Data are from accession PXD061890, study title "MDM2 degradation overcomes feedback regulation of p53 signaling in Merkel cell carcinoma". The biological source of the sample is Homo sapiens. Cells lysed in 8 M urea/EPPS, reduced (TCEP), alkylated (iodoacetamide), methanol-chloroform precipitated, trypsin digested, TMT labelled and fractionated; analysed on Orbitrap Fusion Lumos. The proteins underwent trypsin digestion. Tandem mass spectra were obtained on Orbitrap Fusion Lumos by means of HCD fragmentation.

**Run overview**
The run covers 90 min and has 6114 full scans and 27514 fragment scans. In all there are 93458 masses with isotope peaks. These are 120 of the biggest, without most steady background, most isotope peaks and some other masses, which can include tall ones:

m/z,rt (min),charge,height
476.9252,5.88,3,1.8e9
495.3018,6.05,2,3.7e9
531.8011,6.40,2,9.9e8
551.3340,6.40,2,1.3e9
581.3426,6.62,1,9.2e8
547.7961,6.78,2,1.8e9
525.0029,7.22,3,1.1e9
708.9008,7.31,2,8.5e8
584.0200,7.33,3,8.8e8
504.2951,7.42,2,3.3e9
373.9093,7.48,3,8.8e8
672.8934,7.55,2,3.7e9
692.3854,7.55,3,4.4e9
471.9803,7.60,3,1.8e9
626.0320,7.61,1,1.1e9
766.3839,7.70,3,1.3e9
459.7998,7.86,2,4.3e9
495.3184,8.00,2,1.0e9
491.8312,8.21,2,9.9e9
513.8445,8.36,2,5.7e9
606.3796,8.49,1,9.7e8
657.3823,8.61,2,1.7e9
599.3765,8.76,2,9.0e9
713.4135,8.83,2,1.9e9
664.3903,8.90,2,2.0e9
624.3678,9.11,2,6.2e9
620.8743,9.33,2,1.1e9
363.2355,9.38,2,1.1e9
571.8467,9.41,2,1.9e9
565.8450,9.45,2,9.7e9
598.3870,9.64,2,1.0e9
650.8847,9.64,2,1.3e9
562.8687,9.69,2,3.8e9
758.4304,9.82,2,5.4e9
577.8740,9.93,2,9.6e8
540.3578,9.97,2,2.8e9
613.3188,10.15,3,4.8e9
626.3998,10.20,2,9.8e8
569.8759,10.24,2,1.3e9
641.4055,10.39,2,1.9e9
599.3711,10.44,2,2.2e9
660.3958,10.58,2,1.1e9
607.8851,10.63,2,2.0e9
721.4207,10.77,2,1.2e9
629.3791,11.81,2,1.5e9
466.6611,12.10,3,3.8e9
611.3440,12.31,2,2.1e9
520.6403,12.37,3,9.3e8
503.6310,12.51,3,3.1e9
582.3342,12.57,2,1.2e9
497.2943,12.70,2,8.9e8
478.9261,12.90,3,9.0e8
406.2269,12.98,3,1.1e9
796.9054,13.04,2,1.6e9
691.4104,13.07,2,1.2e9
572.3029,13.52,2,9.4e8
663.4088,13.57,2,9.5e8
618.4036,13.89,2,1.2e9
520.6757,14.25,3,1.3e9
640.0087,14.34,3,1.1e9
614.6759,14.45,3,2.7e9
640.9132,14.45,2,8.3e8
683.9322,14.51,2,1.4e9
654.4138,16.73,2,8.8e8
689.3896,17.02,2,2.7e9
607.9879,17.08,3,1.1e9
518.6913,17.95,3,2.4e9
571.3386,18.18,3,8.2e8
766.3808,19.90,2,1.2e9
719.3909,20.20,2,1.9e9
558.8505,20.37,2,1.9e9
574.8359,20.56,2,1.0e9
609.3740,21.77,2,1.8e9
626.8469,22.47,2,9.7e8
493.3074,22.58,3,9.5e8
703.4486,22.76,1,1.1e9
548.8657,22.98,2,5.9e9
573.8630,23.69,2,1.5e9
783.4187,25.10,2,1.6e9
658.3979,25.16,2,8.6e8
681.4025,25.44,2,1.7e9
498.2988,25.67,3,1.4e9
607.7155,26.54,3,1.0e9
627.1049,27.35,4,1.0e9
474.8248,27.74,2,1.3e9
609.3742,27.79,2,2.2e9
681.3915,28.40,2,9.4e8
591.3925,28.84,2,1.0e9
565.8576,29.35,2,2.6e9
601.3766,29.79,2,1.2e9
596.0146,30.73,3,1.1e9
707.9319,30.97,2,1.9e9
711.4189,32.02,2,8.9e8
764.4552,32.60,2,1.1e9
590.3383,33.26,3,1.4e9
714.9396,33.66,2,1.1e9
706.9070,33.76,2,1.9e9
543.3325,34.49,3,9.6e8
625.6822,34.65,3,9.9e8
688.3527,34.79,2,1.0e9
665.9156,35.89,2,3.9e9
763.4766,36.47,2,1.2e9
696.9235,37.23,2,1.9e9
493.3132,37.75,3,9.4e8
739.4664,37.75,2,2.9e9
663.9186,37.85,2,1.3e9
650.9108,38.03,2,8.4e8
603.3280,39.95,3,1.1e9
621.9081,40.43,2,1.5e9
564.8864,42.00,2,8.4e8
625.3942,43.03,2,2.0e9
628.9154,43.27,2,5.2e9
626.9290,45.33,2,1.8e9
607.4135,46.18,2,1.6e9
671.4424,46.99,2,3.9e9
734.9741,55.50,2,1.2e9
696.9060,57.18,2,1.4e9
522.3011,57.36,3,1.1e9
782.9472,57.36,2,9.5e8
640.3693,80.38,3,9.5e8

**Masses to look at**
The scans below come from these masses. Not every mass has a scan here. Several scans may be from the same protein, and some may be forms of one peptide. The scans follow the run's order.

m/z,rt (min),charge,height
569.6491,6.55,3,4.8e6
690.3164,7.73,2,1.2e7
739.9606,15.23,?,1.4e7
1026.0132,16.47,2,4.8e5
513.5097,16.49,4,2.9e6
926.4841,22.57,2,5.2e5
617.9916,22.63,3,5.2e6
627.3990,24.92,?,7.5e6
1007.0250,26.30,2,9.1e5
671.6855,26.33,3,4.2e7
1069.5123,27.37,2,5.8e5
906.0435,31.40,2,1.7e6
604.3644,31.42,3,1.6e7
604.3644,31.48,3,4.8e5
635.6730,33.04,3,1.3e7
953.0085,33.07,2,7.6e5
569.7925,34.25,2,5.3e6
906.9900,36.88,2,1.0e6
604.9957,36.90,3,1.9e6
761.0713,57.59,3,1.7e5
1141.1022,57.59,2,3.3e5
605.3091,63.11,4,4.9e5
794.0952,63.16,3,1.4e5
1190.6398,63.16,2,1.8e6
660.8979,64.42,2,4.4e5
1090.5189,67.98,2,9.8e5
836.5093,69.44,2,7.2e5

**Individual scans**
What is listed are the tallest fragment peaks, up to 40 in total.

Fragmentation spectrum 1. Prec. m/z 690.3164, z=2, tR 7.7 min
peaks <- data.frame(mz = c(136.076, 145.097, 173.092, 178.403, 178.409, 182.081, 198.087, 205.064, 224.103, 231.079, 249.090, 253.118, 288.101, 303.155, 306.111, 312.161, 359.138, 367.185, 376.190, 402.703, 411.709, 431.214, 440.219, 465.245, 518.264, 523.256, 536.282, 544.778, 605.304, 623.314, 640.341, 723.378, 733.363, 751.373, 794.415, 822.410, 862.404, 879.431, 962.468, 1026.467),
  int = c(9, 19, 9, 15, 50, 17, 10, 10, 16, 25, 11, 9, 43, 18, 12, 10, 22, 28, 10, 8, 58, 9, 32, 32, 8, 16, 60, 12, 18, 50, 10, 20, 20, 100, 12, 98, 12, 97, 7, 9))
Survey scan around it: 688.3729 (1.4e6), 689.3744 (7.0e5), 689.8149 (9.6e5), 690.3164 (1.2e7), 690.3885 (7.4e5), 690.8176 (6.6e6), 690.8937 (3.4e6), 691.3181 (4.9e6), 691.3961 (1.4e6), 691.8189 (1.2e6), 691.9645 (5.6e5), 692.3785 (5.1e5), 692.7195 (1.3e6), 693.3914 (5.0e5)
Shortlist:
  [TMTpro]-C[Carbamidomethyl]ASQAGM[Oxidation]TAY [0.99]
Protein: Calponin-3 (CNN3, Q15417)
Peak annotations: y1 at 182.081 | y2 at 253.118 | b1 at 465.245 | b2 at 536.282 | b3 at 623.314 | b4 at 751.373 | b5 at 822.410 | b6 at 879.431 | b7 at 1026.467 | b3-18 at 605.304 | b4-18 at 733.363 | b6-17 at 862.404 | b7-64 at 962.468 | a4 at 723.378 | a5 at 794.415 | internal TA-28 at 145.097 | internal TA at 173.092 | internal GM[Oxidation] at 205.064 | internal M[Oxidation]T-18 at 231.079 | internal M[Oxidation]T at 249.090 | internal GM[Oxidation]T-18 at 288.101 | internal GM[Oxidation]T at 306.111 | Y immonium at 136.076

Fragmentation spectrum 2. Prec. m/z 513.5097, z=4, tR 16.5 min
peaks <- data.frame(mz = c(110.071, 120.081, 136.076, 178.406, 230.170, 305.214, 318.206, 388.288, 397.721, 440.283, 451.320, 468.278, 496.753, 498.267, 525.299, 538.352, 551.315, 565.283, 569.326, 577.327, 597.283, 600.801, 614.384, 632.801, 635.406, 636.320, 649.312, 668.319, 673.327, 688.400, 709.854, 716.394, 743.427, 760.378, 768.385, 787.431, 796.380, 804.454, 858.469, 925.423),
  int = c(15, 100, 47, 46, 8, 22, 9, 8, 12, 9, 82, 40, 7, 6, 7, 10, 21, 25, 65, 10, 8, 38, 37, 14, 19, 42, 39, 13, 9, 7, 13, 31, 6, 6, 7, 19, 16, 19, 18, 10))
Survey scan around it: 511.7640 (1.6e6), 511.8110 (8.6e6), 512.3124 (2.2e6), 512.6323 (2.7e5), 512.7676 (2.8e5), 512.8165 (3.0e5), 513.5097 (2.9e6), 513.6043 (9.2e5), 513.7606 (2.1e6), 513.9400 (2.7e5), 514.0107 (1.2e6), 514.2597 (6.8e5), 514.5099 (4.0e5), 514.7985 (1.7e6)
Shortlist:
  [TMTpro]-YTFAAHM[Oxidation]DGTYK[TMTpro], carrying a sodium ion in place of a proton (+21.982 Da) at an undetermined site [0.90]
Protein: Transmembrane emp24 domain-containing protein 2 (TMED2, Q15363)
Peak annotations: y1 at 451.320 | y2 at 614.384 | y7^2 at 597.283 | y8^2 at 632.801 | y9^2 at 668.319 | b1 at 468.278 | b2 at 569.326 | b3 at 716.394 | b4 at 787.431 | b5 at 858.469 | b6^2 at 498.267 | y7-64^2 at 565.283 | y8-64^2 at 600.801 | y9-64^2 at 636.320 | b2-18 at 551.315 | a1 at 440.283 | a3 at 688.400 | H immonium at 110.071 | F immonium at 120.081 | Y immonium at 136.076 | intact tag at 305.214

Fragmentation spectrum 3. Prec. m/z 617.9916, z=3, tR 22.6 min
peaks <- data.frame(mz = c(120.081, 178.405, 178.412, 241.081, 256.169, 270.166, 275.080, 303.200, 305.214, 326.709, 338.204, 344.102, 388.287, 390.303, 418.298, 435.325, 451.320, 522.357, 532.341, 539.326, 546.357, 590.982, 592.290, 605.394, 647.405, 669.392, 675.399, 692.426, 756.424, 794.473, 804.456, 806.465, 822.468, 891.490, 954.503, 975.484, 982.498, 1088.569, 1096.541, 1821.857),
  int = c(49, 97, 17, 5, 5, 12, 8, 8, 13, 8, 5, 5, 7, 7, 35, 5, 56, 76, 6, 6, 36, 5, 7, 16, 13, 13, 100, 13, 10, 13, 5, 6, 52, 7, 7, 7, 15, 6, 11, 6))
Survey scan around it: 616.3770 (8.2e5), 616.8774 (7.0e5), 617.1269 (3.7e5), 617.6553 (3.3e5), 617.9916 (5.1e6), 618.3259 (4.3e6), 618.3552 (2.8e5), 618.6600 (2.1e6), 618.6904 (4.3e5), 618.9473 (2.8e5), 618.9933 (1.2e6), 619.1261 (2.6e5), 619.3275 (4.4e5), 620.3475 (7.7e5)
Shortlist:
  [TMTpro]-LQEFC[Carbamidomethyl]NSM[Oxidation]AK[TMTpro] [0.99]
Protein: Nuclear receptor subfamily 2 group C member 2 (NR2C2, P49116)
Peak annotations: y1 at 451.320 | y2 at 522.357 | y3 at 669.392 | y4 at 756.424 | b1 at 418.298 | b2 at 546.357 | b3 at 675.399 | b4 at 822.468 | b5 at 982.498 | b6 at 1096.541 | y3-64 at 605.394 | y4-64 at 692.426 | y5-64 at 806.465 | b4-18 at 804.456 | a1 at 390.303 | a3 at 647.405 | a4 at 794.473 | a5 at 954.503 | internal C[Carbamidomethyl]N at 275.080 | F immonium at 120.081 | intact tag at 305.214

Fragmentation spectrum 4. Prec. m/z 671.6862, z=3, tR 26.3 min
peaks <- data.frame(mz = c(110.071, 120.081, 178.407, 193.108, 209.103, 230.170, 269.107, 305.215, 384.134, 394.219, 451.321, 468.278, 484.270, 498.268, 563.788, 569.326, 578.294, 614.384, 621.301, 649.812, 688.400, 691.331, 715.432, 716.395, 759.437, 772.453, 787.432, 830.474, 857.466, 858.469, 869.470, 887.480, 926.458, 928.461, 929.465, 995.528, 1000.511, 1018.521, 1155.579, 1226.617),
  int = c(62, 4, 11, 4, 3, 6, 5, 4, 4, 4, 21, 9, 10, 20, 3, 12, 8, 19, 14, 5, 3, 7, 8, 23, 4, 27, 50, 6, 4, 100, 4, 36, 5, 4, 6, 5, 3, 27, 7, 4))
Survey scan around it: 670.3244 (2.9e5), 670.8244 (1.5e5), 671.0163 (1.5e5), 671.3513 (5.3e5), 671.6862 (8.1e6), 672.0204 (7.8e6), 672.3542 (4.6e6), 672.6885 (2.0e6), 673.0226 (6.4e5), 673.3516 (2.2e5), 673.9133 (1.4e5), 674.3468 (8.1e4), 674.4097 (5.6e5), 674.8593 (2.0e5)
Compared with scan 2, this peptide measures about 37.97 Da lighter. Recurring here: scan 2's b1, b2, b3, b4, b5, b6^2, y1 and y2. Moved by the same mass, divided by the ion's charge: scan 2's y7^2 to 578.294.
Shortlist:
  [TMTpro]-YTFAAHMDGTYK[TMTpro] [0.99]
Protein: Transmembrane emp24 domain-containing protein 2 (TMED2, Q15363)
Peak annotations: y1 at 451.321 | y2 at 614.384 | y3 at 715.432 | y4 at 772.453 | y5 at 887.480 | y6 at 1018.521 | y7 at 1155.579 | y7^2 at 578.294 | y8 at 1226.617 | b1 at 468.278 | b2 at 569.326 | b3 at 716.395 | b4 at 787.432 | b5 at 858.469 | b6 at 995.528 | b6^2 at 498.268 | b7^2 at 563.788 | b8^2 at 621.301 | b9^2 at 649.812 | y5-18 at 869.470 | y6-18 at 1000.511 | b10-18^2 at 691.331 | a3 at 688.400 | a4 at 759.437 | a5 at 830.474 | internal AH at 209.103 | internal HM at 269.107 | internal HMD at 384.134 | H immonium at 110.071 | F immonium at 120.081 | intact tag at 305.215

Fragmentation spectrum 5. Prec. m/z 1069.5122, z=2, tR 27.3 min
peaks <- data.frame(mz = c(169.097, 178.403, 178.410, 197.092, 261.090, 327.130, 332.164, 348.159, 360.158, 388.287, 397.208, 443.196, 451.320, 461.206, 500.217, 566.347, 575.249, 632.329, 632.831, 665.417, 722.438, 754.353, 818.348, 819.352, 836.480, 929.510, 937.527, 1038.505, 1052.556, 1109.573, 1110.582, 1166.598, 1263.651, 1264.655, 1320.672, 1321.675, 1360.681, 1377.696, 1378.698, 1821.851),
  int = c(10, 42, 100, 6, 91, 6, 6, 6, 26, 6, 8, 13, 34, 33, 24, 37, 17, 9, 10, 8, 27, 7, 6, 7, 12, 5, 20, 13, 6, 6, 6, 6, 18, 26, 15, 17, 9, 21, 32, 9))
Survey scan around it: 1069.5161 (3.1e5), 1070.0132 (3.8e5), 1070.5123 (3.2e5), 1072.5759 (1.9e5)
Shortlist:
  [Acetyl]-AM[Oxidation]VTGGWGGPGGDTNGVDK[TMTpro] [0.99]
Protein: Nuclear receptor subfamily 2 group F member 6 (NR2F6, P10588)
Peak annotations: y1 at 451.320 | y2 at 566.347 | y3 at 665.417 | y4 at 722.438 | y5 at 836.480 | y6 at 937.527 | y7 at 1052.556 | y8 at 1109.573 | y9 at 1166.598 | y10 at 1263.651 | y10^2 at 632.329 | y11 at 1320.672 | y12 at 1377.696 | b2 at 261.090 | b3 at 360.158 | b4 at 461.206 | b6 at 575.249 | b8 at 818.348 | b2-64 at 197.092 | b4-64 at 397.208 | b4-18 at 443.196 | b5-18 at 500.217 | b8-64 at 754.353 | a3 at 332.164 | internal PGGD at 327.130 | internal M[Oxidation]VT at 348.159 | y10^2+i at 632.831 | y8+i at 1110.582 | y10+i at 1264.655 | y11+i at 1321.675 | y12+i at 1378.698

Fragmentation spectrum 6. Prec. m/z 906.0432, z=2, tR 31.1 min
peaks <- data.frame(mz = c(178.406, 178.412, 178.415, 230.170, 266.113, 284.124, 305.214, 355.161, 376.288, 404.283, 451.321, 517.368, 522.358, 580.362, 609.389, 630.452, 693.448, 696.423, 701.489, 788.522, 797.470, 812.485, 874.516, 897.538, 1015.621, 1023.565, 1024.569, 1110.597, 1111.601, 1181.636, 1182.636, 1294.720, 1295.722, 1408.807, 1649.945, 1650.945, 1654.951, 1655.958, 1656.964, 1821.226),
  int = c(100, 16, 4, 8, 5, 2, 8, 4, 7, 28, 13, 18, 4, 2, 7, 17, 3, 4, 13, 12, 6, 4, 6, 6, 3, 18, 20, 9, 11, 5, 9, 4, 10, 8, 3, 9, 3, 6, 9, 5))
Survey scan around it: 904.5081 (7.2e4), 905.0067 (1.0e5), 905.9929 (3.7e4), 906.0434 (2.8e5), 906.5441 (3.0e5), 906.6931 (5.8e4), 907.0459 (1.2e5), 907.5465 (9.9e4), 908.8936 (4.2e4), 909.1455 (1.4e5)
Shortlist:
  [TMTpro]-VILASPETSSAK[TMTpro] [0.99]
Protein: Nuclear receptor subfamily 2 group C member 2 (NR2C2, P49116)
Peak annotations: y1 at 451.321 | y2 at 522.358 | y3 at 609.389 | y4 at 696.423 | y5 at 797.470 | y7 at 1023.565 | y8 at 1110.597 | y9 at 1181.636 | y10 at 1294.720 | b1 at 404.283 | b2 at 517.368 | b3 at 630.452 | b4 at 701.489 | b5 at 788.522 | a1 at 376.288 | p-17^2 at 897.538 | intact tag at 305.214 | y7+i at 1024.569 | y8+i at 1111.601

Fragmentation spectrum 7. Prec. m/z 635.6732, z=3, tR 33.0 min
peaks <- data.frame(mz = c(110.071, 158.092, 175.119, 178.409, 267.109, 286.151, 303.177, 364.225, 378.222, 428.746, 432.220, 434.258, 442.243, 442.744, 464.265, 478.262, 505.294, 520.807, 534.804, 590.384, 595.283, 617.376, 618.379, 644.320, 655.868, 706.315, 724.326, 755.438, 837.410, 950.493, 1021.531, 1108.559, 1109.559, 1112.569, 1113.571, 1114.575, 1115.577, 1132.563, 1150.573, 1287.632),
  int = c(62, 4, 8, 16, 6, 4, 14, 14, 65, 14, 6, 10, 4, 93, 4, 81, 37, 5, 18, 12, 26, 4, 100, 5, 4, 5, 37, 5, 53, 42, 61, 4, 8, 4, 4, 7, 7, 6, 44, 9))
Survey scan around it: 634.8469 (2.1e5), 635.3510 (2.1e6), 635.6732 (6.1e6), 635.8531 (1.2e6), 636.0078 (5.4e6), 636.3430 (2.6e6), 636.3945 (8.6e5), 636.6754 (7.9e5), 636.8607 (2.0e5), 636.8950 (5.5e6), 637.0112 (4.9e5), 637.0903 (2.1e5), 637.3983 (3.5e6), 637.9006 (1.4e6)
Shortlist:
  [TMTpro]-EALHEALLEYEAGR [0.99]
Protein: Steroid hormone receptor ERR1 (ESRRA, P11474)
Peak annotations: y1 at 175.119 | y3 at 303.177 | y4 at 432.220 | y5 at 595.283 | y6 at 724.326 | y7 at 837.410 | y8 at 950.493 | y9 at 1021.531 | y10 at 1150.573 | y11 at 1287.632 | y11^2 at 644.320 | b1 at 434.258 | b2 at 505.294 | b3 at 618.379 | b4 at 755.438 | b4^2 at 378.222 | b5^2 at 442.744 | b6^2 at 478.262 | b7^2 at 534.804 | b9^2 at 655.868 | y1-17 at 158.092 | y3-17 at 286.151 | y6-18 at 706.315 | y10-18 at 1132.563 | a3 at 590.384 | internal HE at 267.109 | H immonium at 110.071

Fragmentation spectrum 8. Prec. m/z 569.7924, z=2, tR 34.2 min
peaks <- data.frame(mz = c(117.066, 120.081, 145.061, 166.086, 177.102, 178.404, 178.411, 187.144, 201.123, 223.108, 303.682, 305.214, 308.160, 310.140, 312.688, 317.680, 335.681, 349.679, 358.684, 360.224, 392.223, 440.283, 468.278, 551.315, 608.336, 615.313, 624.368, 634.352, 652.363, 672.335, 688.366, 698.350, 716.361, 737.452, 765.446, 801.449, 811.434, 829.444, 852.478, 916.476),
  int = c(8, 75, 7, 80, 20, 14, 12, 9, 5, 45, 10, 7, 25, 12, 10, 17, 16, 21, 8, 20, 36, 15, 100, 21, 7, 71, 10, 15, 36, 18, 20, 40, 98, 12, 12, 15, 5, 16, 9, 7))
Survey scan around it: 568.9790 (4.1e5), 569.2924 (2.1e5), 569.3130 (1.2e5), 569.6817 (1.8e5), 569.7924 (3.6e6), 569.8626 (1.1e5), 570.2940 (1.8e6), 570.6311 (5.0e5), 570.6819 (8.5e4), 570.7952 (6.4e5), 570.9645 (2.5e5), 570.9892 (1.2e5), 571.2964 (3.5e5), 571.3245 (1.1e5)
Shortlist:
  [TMTpro]-YM[Oxidation]TISGF [0.99]
Protein: Annexin A5 (ANXA5, P08758)
Peak annotations: y1 at 166.086 | y2 at 223.108 | y3 at 310.140 | b1 at 468.278 | b2 at 615.313 | b3 at 716.361 | b4 at 829.444 | b5 at 916.476 | b2-64 at 551.315 | b3-64 at 652.363 | b3-18 at 698.350 | b4-64 at 765.446 | b4-18 at 811.434 | b5-64 at 852.478 | a1 at 440.283 | a3 at 688.366 | a4 at 801.449 | internal SG-28 at 117.066 | internal SG at 145.061 | internal IS at 201.123 | F immonium at 120.081 | intact tag at 305.214

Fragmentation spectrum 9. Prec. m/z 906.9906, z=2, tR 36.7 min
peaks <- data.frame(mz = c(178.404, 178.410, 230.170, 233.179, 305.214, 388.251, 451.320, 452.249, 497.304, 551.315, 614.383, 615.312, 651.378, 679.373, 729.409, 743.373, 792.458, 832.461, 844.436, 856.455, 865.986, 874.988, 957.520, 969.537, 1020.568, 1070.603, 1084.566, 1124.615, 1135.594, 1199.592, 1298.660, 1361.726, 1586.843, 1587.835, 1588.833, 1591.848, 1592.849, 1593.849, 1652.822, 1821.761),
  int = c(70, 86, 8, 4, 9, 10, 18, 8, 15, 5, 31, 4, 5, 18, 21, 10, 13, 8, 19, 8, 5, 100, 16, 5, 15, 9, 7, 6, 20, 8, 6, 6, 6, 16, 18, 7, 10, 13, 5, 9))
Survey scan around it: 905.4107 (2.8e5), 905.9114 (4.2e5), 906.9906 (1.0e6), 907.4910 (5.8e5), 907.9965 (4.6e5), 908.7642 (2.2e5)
Shortlist:
  [TMTpro]-M[Oxidation]YQLLDDYK[TMTpro] [0.99]
Protein: Spindlin-1 (SPIN1, Q9Y657) (or a close relative)
Peak annotations: y1 at 451.320 | y2 at 614.383 | y3 at 729.409 | y4 at 844.436 | y5 at 957.520 | y6 at 1070.603 | y8 at 1361.726 | b1 at 452.249 | b2 at 615.312 | b3 at 743.373 | b4 at 856.455 | b5 at 969.537 | b6 at 1084.566 | b7 at 1199.592 | b2-64 at 551.315 | b3-64 at 679.373 | b4-64 at 792.458 | b6-64 at 1020.568 | b7-64 at 1135.594 | b8-64 at 1298.660 | p-64^2 at 874.988 | intact tag at 305.214

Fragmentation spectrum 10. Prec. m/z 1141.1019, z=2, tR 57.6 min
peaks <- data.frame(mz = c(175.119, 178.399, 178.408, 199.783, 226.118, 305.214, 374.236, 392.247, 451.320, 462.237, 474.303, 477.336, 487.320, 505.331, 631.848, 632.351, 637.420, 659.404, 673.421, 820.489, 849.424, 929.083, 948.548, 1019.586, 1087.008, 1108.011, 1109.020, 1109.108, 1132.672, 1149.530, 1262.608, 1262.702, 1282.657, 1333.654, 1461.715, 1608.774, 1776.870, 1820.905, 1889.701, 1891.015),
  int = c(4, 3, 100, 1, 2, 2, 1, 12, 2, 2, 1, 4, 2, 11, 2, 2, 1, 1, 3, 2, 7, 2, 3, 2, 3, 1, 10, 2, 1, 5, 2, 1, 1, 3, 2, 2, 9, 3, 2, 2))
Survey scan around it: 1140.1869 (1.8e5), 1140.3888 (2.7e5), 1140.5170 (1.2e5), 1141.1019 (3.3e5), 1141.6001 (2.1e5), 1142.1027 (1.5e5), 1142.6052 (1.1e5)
Shortlist:
  [TMTpro]-SIPAFQALGQDC[Carbamidomethyl]NTSLVR [0.99]
Protein: Nuclear receptor subfamily 2 group C member 2 (NR2C2, P49116)
Peak annotations: y1 at 175.119 | y4 at 474.303 | y7 at 849.424 | y10 at 1149.530 | y11 at 1262.608 | y12 at 1333.654 | y13 at 1461.715 | y14 at 1608.774 | y16 at 1776.870 | b1 at 392.247 | b2 at 505.331 | b4 at 673.421 | b5 at 820.489 | b6 at 948.548 | b7 at 1019.586 | b8 at 1132.672 | b2-18 at 487.320 | a2 at 477.336 | intact tag at 305.214

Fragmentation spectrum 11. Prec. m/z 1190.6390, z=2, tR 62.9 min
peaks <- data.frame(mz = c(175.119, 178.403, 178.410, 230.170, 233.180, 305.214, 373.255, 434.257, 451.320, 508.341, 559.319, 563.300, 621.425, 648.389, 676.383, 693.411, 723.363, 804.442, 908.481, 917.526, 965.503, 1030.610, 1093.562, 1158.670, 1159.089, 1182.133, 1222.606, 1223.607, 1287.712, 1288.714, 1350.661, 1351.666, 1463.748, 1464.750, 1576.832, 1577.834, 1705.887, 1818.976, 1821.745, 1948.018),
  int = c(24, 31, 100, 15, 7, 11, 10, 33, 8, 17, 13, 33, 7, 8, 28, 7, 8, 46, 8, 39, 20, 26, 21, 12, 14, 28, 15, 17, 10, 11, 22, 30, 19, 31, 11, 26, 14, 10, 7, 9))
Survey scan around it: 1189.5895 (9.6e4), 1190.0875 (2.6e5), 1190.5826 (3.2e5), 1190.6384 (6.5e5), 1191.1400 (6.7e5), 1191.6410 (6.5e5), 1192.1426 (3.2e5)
Shortlist:
  [TMTpro]-EELQLLQEQGSYVGEVVR [0.99]
Protein: 26S proteasome regulatory subunit 8 (PSMC5, P62195)
Peak annotations: y1 at 175.119 | y3 at 373.255 | y5 at 559.319 | y8 at 908.481 | y9 at 965.503 | y10 at 1093.562 | y11 at 1222.606 | y12 at 1350.661 | y13 at 1463.748 | y14 at 1576.832 | b1 at 434.257 | b2 at 563.300 | b3 at 676.383 | b4 at 804.442 | b5 at 917.526 | b6 at 1030.610 | b7 at 1158.670 | b8 at 1287.712 | a3 at 648.389 | p-17^2 at 1182.133 | intact tag at 305.214 | y11+i at 1223.607 | b8+i at 1288.714 | y12+i at 1351.666 | y13+i at 1464.750

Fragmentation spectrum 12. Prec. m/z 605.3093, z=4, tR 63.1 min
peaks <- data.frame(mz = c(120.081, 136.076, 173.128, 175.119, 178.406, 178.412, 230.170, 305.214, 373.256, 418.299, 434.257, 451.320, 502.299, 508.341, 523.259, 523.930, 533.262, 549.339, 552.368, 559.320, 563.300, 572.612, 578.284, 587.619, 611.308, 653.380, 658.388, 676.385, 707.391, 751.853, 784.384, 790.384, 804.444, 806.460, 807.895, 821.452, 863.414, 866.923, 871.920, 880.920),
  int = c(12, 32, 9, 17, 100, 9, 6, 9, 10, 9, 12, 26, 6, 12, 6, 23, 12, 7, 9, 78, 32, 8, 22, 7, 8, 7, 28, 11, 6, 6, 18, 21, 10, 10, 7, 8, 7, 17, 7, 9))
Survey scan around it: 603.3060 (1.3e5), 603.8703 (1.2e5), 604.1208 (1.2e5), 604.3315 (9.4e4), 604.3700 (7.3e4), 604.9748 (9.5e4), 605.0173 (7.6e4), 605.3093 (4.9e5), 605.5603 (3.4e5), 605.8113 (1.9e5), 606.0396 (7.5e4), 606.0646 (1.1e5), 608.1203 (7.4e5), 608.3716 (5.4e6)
Against scan 11, this peptide measures about 37.94 Da heavier. Shared peaks include scan 11's b1, b2, b3, b4, y1, y3 and y5.
Shortlist:
  [TMTpro]-EELQLLQEQGSYVGEVVR + a calcium ion in place of two protons (+37.947 Da) (site open) [0.90]
Protein: 26S proteasome regulatory subunit 8 (PSMC5, P62195)
Peak annotations: y1 at 175.119 | y3 at 373.256 | y4 at 502.299 | y5 at 559.320 | y6 at 658.388 | y7 at 821.452 | y14^2 at 807.895 | y15^2 at 871.920 | b1 at 434.257 | b2 at 563.300 | b3 at 676.385 | b4 at 804.444 | y15-17^2 at 863.414 | Y immonium at 136.076 | intact tag at 305.214

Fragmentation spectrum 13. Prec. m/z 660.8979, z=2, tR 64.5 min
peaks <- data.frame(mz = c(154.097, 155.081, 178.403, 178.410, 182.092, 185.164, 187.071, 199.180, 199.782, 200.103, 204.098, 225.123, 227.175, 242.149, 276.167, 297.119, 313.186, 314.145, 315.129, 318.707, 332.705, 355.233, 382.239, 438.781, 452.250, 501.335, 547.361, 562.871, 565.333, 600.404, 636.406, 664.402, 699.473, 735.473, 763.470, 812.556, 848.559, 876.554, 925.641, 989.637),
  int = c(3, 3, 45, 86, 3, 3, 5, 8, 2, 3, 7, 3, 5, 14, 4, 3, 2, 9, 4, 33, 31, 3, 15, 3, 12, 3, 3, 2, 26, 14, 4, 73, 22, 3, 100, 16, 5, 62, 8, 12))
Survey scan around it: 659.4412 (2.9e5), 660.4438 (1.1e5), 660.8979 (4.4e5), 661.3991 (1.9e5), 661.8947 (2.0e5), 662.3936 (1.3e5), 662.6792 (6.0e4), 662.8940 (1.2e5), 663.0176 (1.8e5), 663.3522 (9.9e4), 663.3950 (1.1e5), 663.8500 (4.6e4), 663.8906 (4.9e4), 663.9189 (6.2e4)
Shortlist:
  [TMTpro]-M[Oxidation]LVVLLQAN [0.99]
Protein: Annexin A5 (ANXA5, P08758)
Peak annotations: y2 at 204.098 | b1 at 452.250 | b2 at 565.333 | b3 at 664.402 | b4 at 763.470 | b5 at 876.554 | b6 at 989.637 | y2-17 at 187.071 | y3-18 at 314.145 | y3-17 at 315.129 | b2-64 at 501.335 | b3-64 at 600.404 | b4-64 at 699.473 | b5-64 at 812.556 | b6-64 at 925.641 | a3 at 636.406 | a4 at 735.473 | a5 at 848.559 | internal LL-28 at 199.180 | internal QA at 200.103 | internal LL at 227.175 | internal LQ at 242.149 | internal LQA at 313.186 | internal LLQ at 355.233

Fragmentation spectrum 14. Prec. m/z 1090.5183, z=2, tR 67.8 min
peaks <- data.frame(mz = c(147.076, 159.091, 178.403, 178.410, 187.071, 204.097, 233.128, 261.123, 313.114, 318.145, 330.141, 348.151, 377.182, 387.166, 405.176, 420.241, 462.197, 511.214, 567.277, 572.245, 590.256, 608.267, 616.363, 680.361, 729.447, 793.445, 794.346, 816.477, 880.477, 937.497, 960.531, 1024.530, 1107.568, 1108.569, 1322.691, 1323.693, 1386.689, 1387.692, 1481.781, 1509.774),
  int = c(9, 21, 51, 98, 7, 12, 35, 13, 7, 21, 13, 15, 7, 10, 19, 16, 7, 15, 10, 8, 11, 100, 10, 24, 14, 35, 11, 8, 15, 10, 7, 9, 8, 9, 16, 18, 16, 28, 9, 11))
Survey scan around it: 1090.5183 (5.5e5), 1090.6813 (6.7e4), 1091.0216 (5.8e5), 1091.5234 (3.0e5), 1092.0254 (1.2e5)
Shortlist:
  [TMTpro]-DM[Oxidation]LLSGSTFNWPYGSGQ [0.99]
Protein: Nuclear receptor subfamily 2 group F member 6 (NR2F6, P10588)
Peak annotations: y1 at 147.076 | y2 at 204.097 | y4 at 348.151 | y5 at 511.214 | y6 at 608.267 | y7 at 794.346 | b1 at 420.241 | b2 at 567.277 | b3 at 680.361 | b4 at 793.445 | b5 at 880.477 | b6 at 937.497 | b7 at 1024.530 | b10 at 1386.689 | y2-17 at 187.071 | y4-18 at 330.141 | y6-18 at 590.256 | b3-64 at 616.363 | b4-64 at 729.447 | b5-64 at 816.477 | b7-64 at 960.531 | b8-18 at 1107.568 | b10-64 at 1322.691 | internal PY-28 at 233.128 | internal PY at 261.123 | internal PYG at 318.145 | internal PYGS at 405.176 | internal PYGSG at 462.197 | W immonium at 159.091 | b8-18+i at 1108.569 | b10-64+i at 1323.693

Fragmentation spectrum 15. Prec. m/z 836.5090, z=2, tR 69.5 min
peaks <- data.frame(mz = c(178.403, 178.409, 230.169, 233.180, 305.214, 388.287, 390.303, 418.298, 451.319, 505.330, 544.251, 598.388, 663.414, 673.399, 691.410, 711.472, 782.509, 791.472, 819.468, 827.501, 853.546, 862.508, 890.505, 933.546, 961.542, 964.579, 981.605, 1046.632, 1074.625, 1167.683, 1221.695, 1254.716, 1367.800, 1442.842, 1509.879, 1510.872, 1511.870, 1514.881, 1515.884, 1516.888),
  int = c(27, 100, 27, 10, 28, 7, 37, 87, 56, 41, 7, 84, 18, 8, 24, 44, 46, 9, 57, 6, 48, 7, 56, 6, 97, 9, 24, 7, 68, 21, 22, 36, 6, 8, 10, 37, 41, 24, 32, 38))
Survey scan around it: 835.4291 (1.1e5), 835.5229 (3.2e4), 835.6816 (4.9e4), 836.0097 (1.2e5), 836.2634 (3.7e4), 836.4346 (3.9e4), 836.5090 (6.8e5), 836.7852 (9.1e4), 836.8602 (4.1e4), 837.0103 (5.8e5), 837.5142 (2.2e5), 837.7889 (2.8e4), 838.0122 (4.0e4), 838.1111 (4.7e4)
Shortlist:
  [TMTpro]-ISWQAAIFK[TMTpro] [0.99]
Protein: Phosphatidylinositol 4-kinase alpha (PI4KA, P42356) (or a close relative)
Peak annotations: y1 at 451.319 | y2 at 598.388 | y3 at 711.472 | y4 at 782.509 | y5 at 853.546 | y6 at 981.605 | y7 at 1167.683 | y8 at 1254.716 | b1 at 418.298 | b2 at 505.330 | b3 at 691.410 | b4 at 819.468 | b5 at 890.505 | b6 at 961.542 | b7 at 1074.625 | b8 at 1221.695 | y6-17 at 964.579 | b3-18 at 673.399 | a1 at 390.303 | a3 at 663.414 | a4 at 791.472 | a5 at 862.508 | a6 at 933.546 | a7 at 1046.632 | p-18^2 at 827.501 | intact tag at 305.214

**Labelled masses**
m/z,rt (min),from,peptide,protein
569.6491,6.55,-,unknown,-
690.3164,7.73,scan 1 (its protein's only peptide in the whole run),[TMTpro]-C[Carbamidomethyl]ASQAGM[Oxidation]TAY,CNN3 (rests on one peptide)
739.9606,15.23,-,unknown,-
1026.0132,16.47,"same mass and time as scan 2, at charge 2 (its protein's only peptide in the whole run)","[TMTpro]-YTFAAHM[Oxidation]DGTYK[TMTpro] and a sodium ion in place of a proton (+21.982 Da), position not fixed by the fragments",TMED2 (rests on one peptide)
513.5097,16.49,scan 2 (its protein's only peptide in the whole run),"[TMTpro]-YTFAAHM[Oxidation]DGTYK[TMTpro] and a sodium ion in place of a proton (+21.982 Da), position not fixed by the fragments",TMED2 (rests on one peptide)
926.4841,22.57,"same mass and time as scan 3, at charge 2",[TMTpro]-LQEFC[Carbamidomethyl]NSM[Oxidation]AK[TMTpro],NR2C2
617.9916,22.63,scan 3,[TMTpro]-LQEFC[Carbamidomethyl]NSM[Oxidation]AK[TMTpro],NR2C2
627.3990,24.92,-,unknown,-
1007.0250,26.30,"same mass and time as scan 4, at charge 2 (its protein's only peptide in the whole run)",[TMTpro]-YTFAAHMDGTYK[TMTpro],TMED2 (rests on one peptide)
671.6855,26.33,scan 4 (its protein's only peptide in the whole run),[TMTpro]-YTFAAHMDGTYK[TMTpro],TMED2 (rests on one peptide)
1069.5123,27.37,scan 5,[Acetyl]-AM[Oxidation]VTGGWGGPGGDTNGVDK[TMTpro],NR2F6
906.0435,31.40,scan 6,[TMTpro]-VILASPETSSAK[TMTpro],NR2C2
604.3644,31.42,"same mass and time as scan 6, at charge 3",[TMTpro]-VILASPETSSAK[TMTpro],NR2C2
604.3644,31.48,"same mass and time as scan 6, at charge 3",[TMTpro]-VILASPETSSAK[TMTpro],NR2C2
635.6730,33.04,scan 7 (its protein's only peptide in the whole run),[TMTpro]-EALHEALLEYEAGR,ESRRA (rests on one peptide)
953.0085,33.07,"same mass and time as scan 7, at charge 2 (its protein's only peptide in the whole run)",[TMTpro]-EALHEALLEYEAGR,ESRRA (rests on one peptide)
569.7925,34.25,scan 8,[TMTpro]-YM[Oxidation]TISGF,ANXA5
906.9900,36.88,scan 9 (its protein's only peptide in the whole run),[TMTpro]-M[Oxidation]YQLLDDYK[TMTpro],SPIN1 (or a close relative) (rests on one peptide)
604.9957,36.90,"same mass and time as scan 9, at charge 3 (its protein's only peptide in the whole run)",[TMTpro]-M[Oxidation]YQLLDDYK[TMTpro],SPIN1 (or a close relative) (rests on one peptide)
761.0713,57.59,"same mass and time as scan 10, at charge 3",[TMTpro]-SIPAFQALGQDC[Carbamidomethyl]NTSLVR,NR2C2
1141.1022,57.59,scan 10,[TMTpro]-SIPAFQALGQDC[Carbamidomethyl]NTSLVR,NR2C2
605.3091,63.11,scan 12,"[TMTpro]-EELQLLQEQGSYVGEVVR plus a calcium ion in place of two protons (+37.947 Da), site not determined",PSMC5
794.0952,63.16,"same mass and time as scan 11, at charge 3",[TMTpro]-EELQLLQEQGSYVGEVVR,PSMC5
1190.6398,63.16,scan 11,[TMTpro]-EELQLLQEQGSYVGEVVR,PSMC5
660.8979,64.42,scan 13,[TMTpro]-M[Oxidation]LVVLLQAN,ANXA5
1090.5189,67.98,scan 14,[TMTpro]-DM[Oxidation]LLSGSTFNWPYGSGQ,NR2F6
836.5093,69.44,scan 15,[TMTpro]-ISWQAAIFK[TMTpro],PI4KA (or a close relative)

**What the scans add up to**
- Scans 3, 6 and 10: 3 peptides of Nuclear receptor subfamily 2 group C member 2 (NR2C2, P49116). These scans cover residues 64-75, 403-420 and 475-484 of its 596 residues.
- Scans 5 and 14: 2 peptides of Nuclear receptor subfamily 2 group F member 6 (NR2F6, P10588). These scans cover residues 2-20 and 388-404 of its 404 residues.
- Scans 8 and 13: 2 peptides of Annexin A5 (ANXA5, P08758). These scans cover residues 152-160 and 213-219 of its 320 residues.